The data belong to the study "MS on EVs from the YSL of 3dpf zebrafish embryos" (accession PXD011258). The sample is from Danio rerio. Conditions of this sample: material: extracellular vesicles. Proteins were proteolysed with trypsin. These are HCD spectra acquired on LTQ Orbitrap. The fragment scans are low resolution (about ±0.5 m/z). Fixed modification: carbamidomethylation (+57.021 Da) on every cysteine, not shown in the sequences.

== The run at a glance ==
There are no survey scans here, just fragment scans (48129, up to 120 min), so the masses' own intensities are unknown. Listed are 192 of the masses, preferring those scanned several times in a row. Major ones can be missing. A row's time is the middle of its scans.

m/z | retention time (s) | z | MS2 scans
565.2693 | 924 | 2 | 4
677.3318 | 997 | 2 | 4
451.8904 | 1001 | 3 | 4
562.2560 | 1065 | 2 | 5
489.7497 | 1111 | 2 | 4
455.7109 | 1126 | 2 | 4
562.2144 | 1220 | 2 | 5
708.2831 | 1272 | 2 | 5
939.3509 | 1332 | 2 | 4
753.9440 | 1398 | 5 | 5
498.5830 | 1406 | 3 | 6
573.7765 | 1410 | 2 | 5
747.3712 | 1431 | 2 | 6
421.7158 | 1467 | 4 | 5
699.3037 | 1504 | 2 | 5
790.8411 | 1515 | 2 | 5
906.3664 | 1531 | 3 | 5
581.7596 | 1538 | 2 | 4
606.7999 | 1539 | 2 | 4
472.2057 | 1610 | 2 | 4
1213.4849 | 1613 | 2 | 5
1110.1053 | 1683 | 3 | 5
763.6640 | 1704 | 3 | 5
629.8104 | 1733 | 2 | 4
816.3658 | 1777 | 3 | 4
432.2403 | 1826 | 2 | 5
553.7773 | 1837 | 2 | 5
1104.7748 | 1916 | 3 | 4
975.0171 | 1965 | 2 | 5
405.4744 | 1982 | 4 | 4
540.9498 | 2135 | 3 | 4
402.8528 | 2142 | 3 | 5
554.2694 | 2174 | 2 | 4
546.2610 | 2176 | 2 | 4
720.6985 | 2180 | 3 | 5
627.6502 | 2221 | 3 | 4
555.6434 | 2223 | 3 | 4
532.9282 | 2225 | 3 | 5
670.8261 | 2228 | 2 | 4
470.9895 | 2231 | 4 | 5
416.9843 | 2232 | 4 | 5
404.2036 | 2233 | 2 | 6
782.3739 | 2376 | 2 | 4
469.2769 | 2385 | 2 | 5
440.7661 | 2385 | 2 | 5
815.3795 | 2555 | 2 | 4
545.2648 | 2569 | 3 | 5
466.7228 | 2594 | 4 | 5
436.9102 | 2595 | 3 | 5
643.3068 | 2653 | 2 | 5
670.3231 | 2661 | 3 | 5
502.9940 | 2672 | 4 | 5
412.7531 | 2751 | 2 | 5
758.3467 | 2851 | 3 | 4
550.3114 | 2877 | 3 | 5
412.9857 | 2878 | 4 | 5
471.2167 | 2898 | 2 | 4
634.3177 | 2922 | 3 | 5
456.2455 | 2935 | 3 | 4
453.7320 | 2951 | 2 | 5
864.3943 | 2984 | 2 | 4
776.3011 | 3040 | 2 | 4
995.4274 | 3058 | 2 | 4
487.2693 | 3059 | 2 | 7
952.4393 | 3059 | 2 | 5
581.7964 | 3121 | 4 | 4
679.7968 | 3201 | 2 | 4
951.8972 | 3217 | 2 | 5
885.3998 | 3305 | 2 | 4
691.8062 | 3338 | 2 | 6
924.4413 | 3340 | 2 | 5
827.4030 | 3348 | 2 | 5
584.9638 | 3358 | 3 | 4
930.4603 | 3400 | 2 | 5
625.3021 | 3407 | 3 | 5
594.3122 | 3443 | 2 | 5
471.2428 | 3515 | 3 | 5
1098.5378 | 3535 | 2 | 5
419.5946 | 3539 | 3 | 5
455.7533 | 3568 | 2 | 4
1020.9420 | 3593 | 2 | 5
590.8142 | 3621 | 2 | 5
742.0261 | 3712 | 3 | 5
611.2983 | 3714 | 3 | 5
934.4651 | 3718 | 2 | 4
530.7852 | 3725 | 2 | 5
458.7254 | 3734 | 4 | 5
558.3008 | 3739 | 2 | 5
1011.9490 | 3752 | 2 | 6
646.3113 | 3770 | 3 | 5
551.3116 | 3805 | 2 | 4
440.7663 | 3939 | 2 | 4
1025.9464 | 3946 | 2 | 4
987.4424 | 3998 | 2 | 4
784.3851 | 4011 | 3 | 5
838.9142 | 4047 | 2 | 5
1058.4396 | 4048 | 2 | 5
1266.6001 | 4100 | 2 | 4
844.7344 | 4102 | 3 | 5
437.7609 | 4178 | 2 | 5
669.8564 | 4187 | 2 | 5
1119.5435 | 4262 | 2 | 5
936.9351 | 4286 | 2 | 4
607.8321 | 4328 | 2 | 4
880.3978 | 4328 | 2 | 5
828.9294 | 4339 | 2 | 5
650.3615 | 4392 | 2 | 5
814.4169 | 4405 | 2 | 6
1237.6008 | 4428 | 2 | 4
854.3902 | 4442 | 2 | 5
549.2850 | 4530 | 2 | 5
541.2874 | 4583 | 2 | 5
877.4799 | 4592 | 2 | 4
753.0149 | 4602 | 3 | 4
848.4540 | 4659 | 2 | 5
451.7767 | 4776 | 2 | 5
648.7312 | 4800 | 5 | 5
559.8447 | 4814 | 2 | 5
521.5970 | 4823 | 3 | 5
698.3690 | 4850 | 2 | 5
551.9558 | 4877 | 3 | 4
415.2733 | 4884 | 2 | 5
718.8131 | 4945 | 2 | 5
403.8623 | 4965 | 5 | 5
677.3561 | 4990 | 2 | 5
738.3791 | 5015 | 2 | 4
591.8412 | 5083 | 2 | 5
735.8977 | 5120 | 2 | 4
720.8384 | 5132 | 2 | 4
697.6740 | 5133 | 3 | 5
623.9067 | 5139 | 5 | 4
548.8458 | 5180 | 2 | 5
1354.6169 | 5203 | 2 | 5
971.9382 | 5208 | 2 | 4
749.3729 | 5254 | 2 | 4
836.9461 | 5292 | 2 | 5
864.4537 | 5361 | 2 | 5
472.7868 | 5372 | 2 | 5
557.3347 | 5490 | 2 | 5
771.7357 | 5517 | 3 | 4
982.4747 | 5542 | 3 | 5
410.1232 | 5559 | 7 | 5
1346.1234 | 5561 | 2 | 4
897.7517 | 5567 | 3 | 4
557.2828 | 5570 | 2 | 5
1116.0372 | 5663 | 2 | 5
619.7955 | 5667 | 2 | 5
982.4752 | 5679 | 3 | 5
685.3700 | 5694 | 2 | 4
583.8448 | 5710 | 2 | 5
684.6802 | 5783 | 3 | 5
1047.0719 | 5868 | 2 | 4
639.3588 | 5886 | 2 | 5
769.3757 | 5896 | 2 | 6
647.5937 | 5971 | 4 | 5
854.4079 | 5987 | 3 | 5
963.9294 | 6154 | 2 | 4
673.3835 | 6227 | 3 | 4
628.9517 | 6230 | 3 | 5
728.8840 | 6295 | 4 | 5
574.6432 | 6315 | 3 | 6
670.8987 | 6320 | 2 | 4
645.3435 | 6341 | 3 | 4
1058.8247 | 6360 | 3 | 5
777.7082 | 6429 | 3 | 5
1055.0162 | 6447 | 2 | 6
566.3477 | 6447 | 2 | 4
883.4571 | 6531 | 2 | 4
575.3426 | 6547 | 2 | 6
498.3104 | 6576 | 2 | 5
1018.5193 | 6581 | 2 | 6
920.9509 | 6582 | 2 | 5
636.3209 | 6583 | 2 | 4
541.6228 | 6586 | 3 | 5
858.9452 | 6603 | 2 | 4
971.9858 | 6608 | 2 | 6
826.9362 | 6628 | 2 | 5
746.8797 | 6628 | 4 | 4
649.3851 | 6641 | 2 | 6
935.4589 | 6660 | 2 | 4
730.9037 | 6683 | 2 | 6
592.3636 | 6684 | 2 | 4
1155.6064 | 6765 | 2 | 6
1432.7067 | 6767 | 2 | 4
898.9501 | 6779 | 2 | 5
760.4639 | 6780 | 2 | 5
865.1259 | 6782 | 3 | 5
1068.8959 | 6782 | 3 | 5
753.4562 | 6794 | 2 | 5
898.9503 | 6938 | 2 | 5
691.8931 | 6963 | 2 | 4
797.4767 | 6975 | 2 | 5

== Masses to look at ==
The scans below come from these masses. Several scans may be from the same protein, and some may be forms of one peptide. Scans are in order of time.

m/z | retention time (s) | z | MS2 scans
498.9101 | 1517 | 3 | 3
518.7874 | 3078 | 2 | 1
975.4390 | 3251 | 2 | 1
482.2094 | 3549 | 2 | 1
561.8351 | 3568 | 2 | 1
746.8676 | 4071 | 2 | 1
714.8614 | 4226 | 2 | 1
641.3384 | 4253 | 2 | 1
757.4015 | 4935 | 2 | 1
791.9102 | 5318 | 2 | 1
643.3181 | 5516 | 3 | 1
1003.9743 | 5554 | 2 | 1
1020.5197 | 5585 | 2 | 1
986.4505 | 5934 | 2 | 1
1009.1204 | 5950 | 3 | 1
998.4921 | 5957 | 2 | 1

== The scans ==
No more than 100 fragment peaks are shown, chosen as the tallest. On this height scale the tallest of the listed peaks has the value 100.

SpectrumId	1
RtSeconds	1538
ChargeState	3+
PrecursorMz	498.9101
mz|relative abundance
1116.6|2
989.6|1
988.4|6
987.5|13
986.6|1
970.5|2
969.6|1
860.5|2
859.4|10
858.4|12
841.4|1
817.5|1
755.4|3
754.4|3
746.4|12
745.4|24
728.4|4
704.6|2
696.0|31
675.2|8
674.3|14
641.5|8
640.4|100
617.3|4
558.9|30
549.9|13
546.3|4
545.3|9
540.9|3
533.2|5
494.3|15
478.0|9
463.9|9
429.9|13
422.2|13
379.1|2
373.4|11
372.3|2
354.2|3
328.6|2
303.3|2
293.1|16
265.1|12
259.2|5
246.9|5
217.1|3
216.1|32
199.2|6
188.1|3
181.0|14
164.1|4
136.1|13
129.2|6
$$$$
Assignment: none found

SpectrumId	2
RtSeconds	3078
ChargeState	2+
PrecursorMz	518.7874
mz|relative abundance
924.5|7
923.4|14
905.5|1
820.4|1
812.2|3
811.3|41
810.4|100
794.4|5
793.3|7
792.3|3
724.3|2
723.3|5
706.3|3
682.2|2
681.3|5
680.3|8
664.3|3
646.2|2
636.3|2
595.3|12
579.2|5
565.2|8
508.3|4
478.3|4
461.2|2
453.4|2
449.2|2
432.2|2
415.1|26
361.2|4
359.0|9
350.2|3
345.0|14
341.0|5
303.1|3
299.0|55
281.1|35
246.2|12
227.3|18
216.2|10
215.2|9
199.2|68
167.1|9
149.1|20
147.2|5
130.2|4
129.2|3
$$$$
Assignment: IISQSFDVK
Posterior probability: 50%
Other contenders: ILSQSFDVK (confidence 50%)
The sequence fits with Ile and with Leu.
Explained peaks for the leading candidate: y1-NH3 130.2, y1 147.2, a2 199.2, b2 227.3, y2 246.2, y3 361.2, y4 508.3, y5 595.3, y6-NH3 706.3, y6 723.3, y6 M+1 724.3, y7-H2O 792.3, y7-NH3 793.3, y7-NH3 M+1 794.4, y7 810.4, y7 M+1 811.3, y8-H2O 905.5, y8 923.4, y8 M+1 924.5

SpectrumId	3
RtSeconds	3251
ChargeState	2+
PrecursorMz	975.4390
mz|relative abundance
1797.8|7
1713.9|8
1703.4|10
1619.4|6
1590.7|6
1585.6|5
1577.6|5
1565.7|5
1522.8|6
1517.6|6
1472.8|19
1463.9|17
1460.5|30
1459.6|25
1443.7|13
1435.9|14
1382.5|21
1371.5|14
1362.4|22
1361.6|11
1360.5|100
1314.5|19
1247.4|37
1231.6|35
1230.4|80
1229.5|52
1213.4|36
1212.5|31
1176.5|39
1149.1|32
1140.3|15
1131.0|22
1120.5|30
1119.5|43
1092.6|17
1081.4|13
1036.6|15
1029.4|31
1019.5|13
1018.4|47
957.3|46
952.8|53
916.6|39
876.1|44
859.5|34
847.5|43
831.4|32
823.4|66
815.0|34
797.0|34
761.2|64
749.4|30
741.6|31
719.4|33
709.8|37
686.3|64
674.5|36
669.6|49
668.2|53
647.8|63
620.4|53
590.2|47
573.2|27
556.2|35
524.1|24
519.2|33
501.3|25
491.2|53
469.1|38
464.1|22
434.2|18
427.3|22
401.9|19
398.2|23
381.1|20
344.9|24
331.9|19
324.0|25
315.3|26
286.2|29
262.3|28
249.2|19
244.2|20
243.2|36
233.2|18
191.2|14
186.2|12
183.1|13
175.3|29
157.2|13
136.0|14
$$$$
Assignment: TFNQVIQTGPDEEGGDDK
Posterior probability: 99%
Explained peaks: b2 249.2, y2 262.3, y4 434.2, y5 or b4 491.2, b5-NH3 573.2, b5 590.2, b6-NH3 686.3, y7 749.4, b7 831.4, y10 1018.4, y10 M+1 1019.5, y11 1119.5, y11 M+1 1120.5, y12 1247.4, y13 1360.5, y13 M+1 1361.6, y14 or b13 1459.6

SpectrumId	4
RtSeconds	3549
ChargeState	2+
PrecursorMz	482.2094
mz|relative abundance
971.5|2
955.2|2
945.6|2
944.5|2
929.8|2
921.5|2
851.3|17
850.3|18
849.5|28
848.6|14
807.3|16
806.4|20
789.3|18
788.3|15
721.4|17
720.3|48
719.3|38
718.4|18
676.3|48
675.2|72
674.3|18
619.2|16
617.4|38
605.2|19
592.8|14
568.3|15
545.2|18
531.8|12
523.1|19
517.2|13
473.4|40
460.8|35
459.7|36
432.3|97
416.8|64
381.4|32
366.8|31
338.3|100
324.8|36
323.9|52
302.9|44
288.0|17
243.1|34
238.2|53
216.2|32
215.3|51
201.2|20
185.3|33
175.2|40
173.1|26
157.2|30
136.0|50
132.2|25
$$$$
Assignment: NTSEQDNR
Posterior probability: 35%
Explained peaks: y1-H2O 157.2, y1 175.2, b4 432.3, precursor-H2O++ 473.4, b7 789.3, y7 849.5, y7 M+1 850.3

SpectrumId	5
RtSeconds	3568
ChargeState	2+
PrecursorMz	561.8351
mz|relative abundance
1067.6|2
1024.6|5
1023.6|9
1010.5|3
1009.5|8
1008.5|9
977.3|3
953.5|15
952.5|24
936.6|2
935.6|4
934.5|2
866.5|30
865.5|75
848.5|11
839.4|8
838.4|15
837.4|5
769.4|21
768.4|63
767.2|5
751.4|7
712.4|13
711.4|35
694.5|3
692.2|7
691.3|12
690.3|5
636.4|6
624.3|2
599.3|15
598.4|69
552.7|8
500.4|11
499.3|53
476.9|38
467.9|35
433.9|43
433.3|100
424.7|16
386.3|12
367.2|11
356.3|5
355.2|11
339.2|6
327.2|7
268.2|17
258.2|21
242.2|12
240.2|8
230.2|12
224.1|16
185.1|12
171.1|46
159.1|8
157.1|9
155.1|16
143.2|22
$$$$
Assignment: VASPGLVIRPN
Posterior probability: 99%
Explained peaks: a2 143.2, b2 171.1, y2 or a3 230.2, b3-H2O 240.2, b3 258.2, a4 327.2, b4 355.2, y3 386.3, y8++ 433.3, y9-H2O++ 467.9, y9++ 476.9, y4 499.3, y4 M+1 500.4, precursor-H2O++ 552.7, y5 598.4, y5 M+1 599.3, b7 624.3, y6-NH3 694.5, y6 711.4, y6 M+1 712.4, y7-NH3 751.4, y7 768.4, y7 M+1 769.4, y8-NH3 848.5, y8 865.5, y8 M+1 866.5, y9-H2O 934.5, y9-NH3 935.6, y9-NH3 M+1 936.6, y9 952.5, y9 M+1 953.5, y10 1023.6, y10 M+1 1024.6

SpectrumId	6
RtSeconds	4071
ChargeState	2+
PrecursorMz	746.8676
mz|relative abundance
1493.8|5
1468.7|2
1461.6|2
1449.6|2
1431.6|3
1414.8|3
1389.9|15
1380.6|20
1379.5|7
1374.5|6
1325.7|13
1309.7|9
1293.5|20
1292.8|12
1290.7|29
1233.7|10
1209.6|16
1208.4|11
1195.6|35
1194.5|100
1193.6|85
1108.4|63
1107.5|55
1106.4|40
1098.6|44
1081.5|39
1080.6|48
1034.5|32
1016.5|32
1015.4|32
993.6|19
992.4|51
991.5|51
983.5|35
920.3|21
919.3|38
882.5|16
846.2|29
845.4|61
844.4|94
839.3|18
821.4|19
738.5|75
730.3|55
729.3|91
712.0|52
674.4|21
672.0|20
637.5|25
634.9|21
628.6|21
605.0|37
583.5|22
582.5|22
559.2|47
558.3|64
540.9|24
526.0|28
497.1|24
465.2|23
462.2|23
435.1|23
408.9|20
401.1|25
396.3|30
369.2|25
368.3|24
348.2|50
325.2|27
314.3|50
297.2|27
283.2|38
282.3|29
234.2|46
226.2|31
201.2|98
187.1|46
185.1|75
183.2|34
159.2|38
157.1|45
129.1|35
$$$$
Assignment: ISVSDFN[+0.9840]GNPINSK
Posterior probability: 95%
Explained peaks: y1-H2O 129.1, b2-H2O 183.2, b2 201.2, y2 234.2, b3-H2O 282.3, y3 348.2, b4-H2O 369.2, y5 558.3, y7 729.3, y7 M+1 730.3, b8 821.4, y8 844.4, y8 M+1 845.4, y9 991.5, y10 1106.4, y11 1193.6, y12 1292.8, y13 1379.5

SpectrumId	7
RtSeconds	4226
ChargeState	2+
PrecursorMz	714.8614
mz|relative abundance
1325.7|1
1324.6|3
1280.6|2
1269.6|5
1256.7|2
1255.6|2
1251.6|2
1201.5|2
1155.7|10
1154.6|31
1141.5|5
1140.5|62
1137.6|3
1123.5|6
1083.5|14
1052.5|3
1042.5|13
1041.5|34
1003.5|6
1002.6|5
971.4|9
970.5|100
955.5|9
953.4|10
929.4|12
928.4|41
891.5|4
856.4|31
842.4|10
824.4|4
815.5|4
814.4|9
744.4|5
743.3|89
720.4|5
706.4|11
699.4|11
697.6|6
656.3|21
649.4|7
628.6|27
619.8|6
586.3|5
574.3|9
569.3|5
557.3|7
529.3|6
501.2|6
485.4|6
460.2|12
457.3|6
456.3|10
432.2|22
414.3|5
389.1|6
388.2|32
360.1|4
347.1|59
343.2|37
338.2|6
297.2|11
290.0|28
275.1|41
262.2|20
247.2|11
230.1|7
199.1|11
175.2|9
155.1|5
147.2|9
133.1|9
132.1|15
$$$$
Assignment: NCLINDNELPVK
Posterior probability: 99%
Explained peaks: y1 147.2, a2 247.2, b2 275.1, y3 343.2, a3 360.1, b3 388.2, b3 M+1 389.1, y4 456.3, b4 501.2, y6 699.4, y7 814.4, y7 M+1 815.5, y8 928.4, y8 M+1 929.4, b8-H2O 955.5, y9 1041.5, y9 M+1 1042.5, y10-NH3 1137.6, y10 1154.6, y10 M+1 1155.7

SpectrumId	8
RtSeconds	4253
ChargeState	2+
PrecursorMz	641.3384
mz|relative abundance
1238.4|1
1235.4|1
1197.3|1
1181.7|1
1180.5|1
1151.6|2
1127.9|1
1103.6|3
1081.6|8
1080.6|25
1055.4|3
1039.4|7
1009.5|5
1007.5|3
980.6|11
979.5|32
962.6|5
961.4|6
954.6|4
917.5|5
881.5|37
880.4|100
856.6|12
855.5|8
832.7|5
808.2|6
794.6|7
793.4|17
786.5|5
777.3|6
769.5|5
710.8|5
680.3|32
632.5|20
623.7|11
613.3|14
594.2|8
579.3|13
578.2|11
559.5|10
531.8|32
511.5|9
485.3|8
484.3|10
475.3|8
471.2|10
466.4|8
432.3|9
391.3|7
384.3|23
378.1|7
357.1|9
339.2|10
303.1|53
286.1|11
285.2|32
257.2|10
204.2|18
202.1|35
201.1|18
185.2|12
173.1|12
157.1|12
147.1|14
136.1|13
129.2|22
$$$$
Assignment: SNTVSITFEVGK
Posterior probability: 99%
Explained peaks: y1-H2O 129.2, y1 147.1, b2-NH3 185.2, b2 202.1, y2 204.2, y3-H2O or b3-H2O 285.2, b3 or y3 303.1, b4-H2O 384.3, y4 432.3, b5-H2O 471.2, y10-H2O++ 531.8, y5 579.3, precursor-H2O++ 632.5, y6 680.3, y7 793.4, y7 M+1 794.6, y8 880.4, y8 M+1 881.5, b9-H2O 961.4, y9 979.5, y9 M+1 980.6, y10 1080.6, y10 M+1 1081.6

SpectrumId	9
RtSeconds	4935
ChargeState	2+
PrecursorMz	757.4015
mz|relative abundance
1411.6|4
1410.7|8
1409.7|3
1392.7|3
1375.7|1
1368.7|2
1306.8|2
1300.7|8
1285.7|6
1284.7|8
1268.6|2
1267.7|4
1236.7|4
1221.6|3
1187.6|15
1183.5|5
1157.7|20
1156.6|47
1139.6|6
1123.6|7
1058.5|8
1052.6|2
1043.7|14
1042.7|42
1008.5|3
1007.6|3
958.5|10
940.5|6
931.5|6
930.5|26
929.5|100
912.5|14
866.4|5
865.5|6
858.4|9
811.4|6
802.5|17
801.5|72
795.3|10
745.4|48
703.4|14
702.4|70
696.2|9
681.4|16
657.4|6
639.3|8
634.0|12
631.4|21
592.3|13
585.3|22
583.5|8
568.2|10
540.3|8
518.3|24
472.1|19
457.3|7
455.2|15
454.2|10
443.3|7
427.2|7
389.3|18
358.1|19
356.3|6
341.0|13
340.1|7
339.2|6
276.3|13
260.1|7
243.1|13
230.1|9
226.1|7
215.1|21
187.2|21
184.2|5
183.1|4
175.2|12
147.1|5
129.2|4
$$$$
Assignment: NDQNLQVALELTR
Posterior probability: 99%
Explained peaks: y1 175.2, b2 230.1, y2 276.3, b3-H2O 340.1, b3-NH3 341.0, b3 358.1, y3 389.3, b4-H2O 454.2, b4-NH3 455.2, b4 472.1, y4 518.3, b5-NH3 568.2, b5 585.3, y5 631.4, y11-H2O++ 634.0, b6-NH3 696.2, y6 702.4, y6 M+1 703.4, b7-NH3 795.3, y7 801.5, y7 M+1 802.5, b8-H2O 865.5, y8-NH3 912.5, y8 929.5, y8 M+1 930.5, y9 1042.7, y9 M+1 1043.7, y10-NH3 1139.6, y10 1156.6, y10 M+1 1157.7, b11-NH3 1221.6, y11-NH3 1267.7, y11-NH3 M+1 1268.6, y11 1284.7, y11 M+1 1285.7

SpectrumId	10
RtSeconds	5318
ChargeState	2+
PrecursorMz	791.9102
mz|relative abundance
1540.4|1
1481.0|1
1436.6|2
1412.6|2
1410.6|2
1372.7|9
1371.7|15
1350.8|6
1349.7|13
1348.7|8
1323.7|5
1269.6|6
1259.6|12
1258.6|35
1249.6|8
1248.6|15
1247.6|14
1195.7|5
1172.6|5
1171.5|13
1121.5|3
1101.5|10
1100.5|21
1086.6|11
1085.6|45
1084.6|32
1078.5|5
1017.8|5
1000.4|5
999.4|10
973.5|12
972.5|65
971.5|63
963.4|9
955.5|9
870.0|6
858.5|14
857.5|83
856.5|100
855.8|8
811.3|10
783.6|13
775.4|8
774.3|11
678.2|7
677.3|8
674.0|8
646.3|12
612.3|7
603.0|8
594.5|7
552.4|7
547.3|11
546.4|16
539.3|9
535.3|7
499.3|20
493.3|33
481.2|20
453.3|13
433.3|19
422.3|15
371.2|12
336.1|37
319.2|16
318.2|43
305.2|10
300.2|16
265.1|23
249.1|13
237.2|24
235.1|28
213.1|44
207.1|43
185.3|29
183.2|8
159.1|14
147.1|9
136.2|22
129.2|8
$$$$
Assignment: SFTYIDPNVLQSAK
Posterior probability: 99%
Explained peaks: y1-H2O 129.2, Y immonium 136.2, y1 147.1, a2 207.1, b2 235.1, y3 305.2, b3-H2O 318.2, b3 336.1, y7-H2O++ 371.2, y4 433.3, b4-H2O 481.2, b4 499.3, y5 546.4, b5-H2O 594.5, b5 612.3, y8 856.5, y9 971.5, y10 1084.6, y11 1247.6, y12 1348.7, b13 1436.6

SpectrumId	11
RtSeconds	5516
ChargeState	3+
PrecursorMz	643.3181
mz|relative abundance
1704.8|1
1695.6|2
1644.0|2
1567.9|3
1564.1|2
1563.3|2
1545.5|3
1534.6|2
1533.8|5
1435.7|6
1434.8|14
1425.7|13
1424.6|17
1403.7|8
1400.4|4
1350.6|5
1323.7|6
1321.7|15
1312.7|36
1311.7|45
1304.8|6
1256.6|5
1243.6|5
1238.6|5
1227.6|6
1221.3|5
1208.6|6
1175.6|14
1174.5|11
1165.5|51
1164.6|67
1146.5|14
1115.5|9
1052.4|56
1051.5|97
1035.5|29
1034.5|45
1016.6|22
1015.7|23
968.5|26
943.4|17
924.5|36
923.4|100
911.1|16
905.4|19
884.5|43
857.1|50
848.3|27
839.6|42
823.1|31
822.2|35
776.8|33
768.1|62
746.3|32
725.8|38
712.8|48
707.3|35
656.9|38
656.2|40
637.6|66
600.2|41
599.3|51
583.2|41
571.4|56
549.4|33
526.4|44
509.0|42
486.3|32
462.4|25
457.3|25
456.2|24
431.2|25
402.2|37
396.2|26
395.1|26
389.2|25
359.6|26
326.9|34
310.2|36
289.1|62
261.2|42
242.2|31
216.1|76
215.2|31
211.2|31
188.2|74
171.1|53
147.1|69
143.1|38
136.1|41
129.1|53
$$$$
Assignment: NTCQLFIQTDHLFYK
Posterior probability: 99%
Explained peaks: y1-H2O 129.1, Y immonium 136.1, y1 147.1, a2 188.2, b2 216.1, y2 310.2, y9+++ 389.2, y3 457.3, y7++ 462.4, y8++ 526.4, y9++ 583.2, precursor-H2O+++ 637.6, y10++ 656.2, y5 707.3, y11++ 712.8, b6-H2O 746.3, y12++ 776.8, y13-NH3++ or y13-H2O++ 848.3, y13++ 857.1, y7-H2O 905.4, y7 923.4, y7 M+1 924.5, y8 1051.5, y8 M+1 1052.4, y9-H2O 1146.5, y9 1164.6, y9 M+1 1165.5, y10 1311.7, y10 M+1 1312.7, y11 1424.6, y11 M+1 1425.7

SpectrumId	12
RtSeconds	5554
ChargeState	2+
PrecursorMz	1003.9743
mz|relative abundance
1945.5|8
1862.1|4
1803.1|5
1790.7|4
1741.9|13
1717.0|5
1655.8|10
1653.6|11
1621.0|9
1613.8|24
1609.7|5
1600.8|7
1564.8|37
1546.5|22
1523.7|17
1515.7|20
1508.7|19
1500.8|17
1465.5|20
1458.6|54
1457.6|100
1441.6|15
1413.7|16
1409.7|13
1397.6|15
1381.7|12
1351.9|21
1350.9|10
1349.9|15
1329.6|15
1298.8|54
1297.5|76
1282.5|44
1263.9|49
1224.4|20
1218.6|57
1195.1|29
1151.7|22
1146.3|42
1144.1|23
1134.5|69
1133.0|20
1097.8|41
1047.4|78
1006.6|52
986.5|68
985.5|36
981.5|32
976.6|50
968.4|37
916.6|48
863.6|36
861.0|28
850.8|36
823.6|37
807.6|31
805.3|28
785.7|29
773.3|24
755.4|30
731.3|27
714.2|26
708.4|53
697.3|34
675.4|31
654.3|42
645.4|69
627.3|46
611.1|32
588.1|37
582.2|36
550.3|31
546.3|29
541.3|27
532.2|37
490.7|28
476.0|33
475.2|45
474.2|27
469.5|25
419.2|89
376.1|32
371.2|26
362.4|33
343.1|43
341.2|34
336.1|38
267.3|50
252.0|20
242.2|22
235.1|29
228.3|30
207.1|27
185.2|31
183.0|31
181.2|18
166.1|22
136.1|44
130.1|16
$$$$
Assignment: SFTTLCYSADGESILTGGK
Posterior probability: 99%
Explained peaks: y1-NH3 130.1, Y immonium 136.1, a2 207.1, b2 235.1, b3 336.1, b4-H2O 419.2, y5 475.2, b5-H2O 532.2, b5 550.3, y7 675.4, y15++ 785.7, y10 976.6, y11 1047.4, y12 1134.5, b10 1146.3, y13 1297.5, y14 1457.6, y14 M+1 1458.6, y16-H2O 1653.6

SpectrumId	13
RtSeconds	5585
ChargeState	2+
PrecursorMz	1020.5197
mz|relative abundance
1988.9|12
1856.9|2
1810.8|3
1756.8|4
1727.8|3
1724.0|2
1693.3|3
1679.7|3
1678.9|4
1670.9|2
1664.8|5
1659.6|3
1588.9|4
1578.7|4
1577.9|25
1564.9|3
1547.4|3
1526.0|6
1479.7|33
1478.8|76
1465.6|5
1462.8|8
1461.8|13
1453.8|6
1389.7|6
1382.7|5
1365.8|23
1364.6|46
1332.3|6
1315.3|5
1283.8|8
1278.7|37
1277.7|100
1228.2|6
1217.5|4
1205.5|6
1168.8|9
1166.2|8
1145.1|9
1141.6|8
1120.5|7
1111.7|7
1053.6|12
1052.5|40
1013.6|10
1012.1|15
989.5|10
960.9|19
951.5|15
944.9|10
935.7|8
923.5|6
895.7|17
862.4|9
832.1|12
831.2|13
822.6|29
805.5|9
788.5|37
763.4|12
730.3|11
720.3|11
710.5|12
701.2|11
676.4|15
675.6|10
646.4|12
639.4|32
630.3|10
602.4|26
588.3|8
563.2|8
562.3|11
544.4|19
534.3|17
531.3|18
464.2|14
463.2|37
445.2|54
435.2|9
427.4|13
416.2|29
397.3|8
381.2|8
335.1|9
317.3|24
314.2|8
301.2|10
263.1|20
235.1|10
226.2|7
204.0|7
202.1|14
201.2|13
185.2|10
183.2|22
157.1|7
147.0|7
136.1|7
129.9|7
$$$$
Assignment: unassigned

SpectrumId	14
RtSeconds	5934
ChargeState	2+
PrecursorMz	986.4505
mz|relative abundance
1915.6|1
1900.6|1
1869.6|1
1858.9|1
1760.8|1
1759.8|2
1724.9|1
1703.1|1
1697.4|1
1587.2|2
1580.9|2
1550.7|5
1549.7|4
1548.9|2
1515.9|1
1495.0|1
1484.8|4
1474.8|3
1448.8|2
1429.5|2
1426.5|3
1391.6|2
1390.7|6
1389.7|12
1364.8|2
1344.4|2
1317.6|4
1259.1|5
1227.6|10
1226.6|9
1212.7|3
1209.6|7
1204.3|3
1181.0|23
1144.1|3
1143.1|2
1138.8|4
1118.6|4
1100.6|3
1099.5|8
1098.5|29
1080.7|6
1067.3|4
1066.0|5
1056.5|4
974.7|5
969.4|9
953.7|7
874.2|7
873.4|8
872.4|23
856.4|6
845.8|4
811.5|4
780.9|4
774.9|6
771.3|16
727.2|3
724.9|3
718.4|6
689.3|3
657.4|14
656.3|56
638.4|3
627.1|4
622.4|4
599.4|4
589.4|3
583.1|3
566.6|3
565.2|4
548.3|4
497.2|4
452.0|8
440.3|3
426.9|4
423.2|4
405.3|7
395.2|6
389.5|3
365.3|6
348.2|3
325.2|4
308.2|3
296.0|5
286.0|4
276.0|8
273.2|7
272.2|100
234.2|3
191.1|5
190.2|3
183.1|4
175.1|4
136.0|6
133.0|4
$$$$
Assignment: SMGFCYQILTDPATDPR
Posterior probability: 99%
Explained peaks: Y immonium 136.0, y1 175.1, a2 191.1, y2 272.2, b3 276.0, a4 395.2, b4-H2O 405.3, b4 423.2, b5-H2O 565.2, b5 583.1, y6-H2O 638.4, y6 656.3, y6 M+1 657.4, a6 718.4, y7 771.3, b7-H2O 856.4, y8 872.4, y8 M+1 873.4, b8-H2O 969.4, y10 1098.5, y10 M+1 1099.5, y11-NH3 1209.6, y11 1226.6, y12 1389.7, y12 M+1 1390.7, y13 1549.7

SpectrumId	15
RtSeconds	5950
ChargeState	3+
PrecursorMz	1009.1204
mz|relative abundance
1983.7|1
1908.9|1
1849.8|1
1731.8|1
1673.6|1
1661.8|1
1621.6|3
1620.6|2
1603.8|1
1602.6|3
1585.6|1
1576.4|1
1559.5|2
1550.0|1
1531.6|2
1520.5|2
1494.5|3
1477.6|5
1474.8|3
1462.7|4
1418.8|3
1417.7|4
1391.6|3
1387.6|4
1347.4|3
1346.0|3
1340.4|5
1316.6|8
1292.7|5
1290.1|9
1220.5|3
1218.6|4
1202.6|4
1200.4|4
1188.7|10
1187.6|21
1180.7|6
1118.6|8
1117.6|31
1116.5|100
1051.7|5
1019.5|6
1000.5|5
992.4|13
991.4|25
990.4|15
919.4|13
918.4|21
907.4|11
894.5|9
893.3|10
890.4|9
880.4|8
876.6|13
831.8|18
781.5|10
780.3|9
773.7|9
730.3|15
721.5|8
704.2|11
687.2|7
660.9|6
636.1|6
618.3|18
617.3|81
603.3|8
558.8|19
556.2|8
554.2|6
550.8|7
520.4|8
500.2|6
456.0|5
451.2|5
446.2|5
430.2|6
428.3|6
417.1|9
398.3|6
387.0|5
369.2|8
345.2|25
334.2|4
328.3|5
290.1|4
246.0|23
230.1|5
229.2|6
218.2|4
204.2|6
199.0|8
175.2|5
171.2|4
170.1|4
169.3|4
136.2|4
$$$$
Assignment: NMVTQFWTEGDNANTEAPTSTIPETDR
Posterior probability: 99%
Explained peaks: y1 175.2, a2 218.2, b2 246.0, y2 290.1, b3 345.2, b4 446.2, y4 520.4, b5-H2O 556.2, y10++ 558.8, y5 617.3, y5 M+1 618.3, b6-NH3 704.2, b6 721.5, y6 730.3, b7-NH3 890.4, b7 907.4, y8 918.4, y8 M+1 919.4, b8-H2O 990.4, b8-NH3 991.4, b8-NH3 M+1 992.4, y19-H2O++ 1000.5, y9 1019.5, y10 1116.5, y10 M+1 1117.6, y11 1187.6, y11 M+1 1188.7, y12 1316.6, y13 1417.7, y13 M+1 1418.8, b13-NH3 1477.6, b13 1494.5, y14 1531.6, y15 1602.6, y15 M+1 1603.8

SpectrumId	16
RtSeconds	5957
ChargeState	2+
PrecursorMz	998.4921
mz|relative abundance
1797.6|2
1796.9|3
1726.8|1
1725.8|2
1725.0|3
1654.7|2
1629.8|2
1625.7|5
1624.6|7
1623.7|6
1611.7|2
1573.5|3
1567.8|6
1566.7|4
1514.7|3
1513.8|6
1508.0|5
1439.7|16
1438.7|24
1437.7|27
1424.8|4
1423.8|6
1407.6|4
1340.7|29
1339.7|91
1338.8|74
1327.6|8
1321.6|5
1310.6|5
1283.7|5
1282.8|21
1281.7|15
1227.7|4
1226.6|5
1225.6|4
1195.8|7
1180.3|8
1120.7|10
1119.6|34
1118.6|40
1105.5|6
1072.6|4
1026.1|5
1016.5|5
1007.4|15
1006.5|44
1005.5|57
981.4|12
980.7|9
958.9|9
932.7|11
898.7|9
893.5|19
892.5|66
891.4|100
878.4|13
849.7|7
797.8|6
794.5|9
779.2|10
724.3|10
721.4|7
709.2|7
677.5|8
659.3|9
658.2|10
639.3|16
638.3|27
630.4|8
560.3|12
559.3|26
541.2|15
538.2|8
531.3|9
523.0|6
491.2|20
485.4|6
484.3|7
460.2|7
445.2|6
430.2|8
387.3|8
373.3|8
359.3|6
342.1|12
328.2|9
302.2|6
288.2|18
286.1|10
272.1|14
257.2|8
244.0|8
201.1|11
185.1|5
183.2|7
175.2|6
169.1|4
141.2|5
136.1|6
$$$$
Assignment: DGVTGEVGYLNPGVFTQSR
Posterior probability: 99%
Explained peaks: Y immonium 136.1, y1 175.2, b3 272.1, b4 or y3-NH3 373.3, b5 430.2, y4 491.2, a6 531.3, b6-H2O 541.2, b6 559.3, b6 M+1 560.3, a7 630.4, y5 638.3, b7 658.2, y7 794.5, b9 878.4, y8 891.4, y8 M+1 892.5, y9 1005.5, y9 M+1 1006.5, b11 1105.5, y10 1118.6, y10 M+1 1119.6, y11 1281.7, y12-NH3 1321.6, y12 1338.8, y13 1437.7, y13 M+1 1438.7, y14 1566.7, y15 1623.7, y15 M+1 1624.6

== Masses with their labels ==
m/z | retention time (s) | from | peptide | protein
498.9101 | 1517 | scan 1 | not assigned | -
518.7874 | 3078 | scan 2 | IISQSFDVK (I or L uncertain) | a2m3b
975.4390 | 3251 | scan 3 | TFNQVIQTGPDEEGGDDK | ipo7
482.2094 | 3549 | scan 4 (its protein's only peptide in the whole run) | NTSEQDNR (only a guess) | pcare1, if the peptide is right (rests on one peptide)
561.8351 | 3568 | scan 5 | VASPGLVIRPN | atp1b3a
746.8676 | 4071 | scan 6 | ISVSDFN[+0.9840]GNPINSK | a2m3b
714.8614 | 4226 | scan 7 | NCLINDNELPVK | ipo7
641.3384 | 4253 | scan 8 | SNTVSITFEVGK | a2m3b
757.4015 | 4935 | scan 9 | NDQNLQVALELTR | ipo7
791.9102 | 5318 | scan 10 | SFTYIDPNVLQSAK | a2m3b
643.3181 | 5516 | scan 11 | NTCQLFIQTDHLFYK | adam10b
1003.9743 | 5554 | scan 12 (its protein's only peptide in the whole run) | SFTTLCYSADGESILTGGK | pwp2h (rests on one peptide)
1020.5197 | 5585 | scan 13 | not assigned | -
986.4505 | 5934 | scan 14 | SMGFCYQILTDPATDPR | ipo7
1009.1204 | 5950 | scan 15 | NMVTQFWTEGDNANTEAPTSTIPETDR | ipo7
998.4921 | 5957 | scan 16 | DGVTGEVGYLNPGVFTQSR | ggcx

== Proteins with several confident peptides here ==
- Scans 2, 6, 8 and 10: 4 peptides of Uncharacterized protein LOC100101650 precursor (a2m3b, F1QIP9). These scans cover residues 230-238, 354-365, 385-398 and 1059-1072 of its 1455 residues.
- Scans 3, 7, 9, 14 and 15: 5 peptides of Importin-7 (ipo7, Q6NYN3). These scans cover residues 62-88, 411-427, 490-514 and 587-604 of its 1039 residues.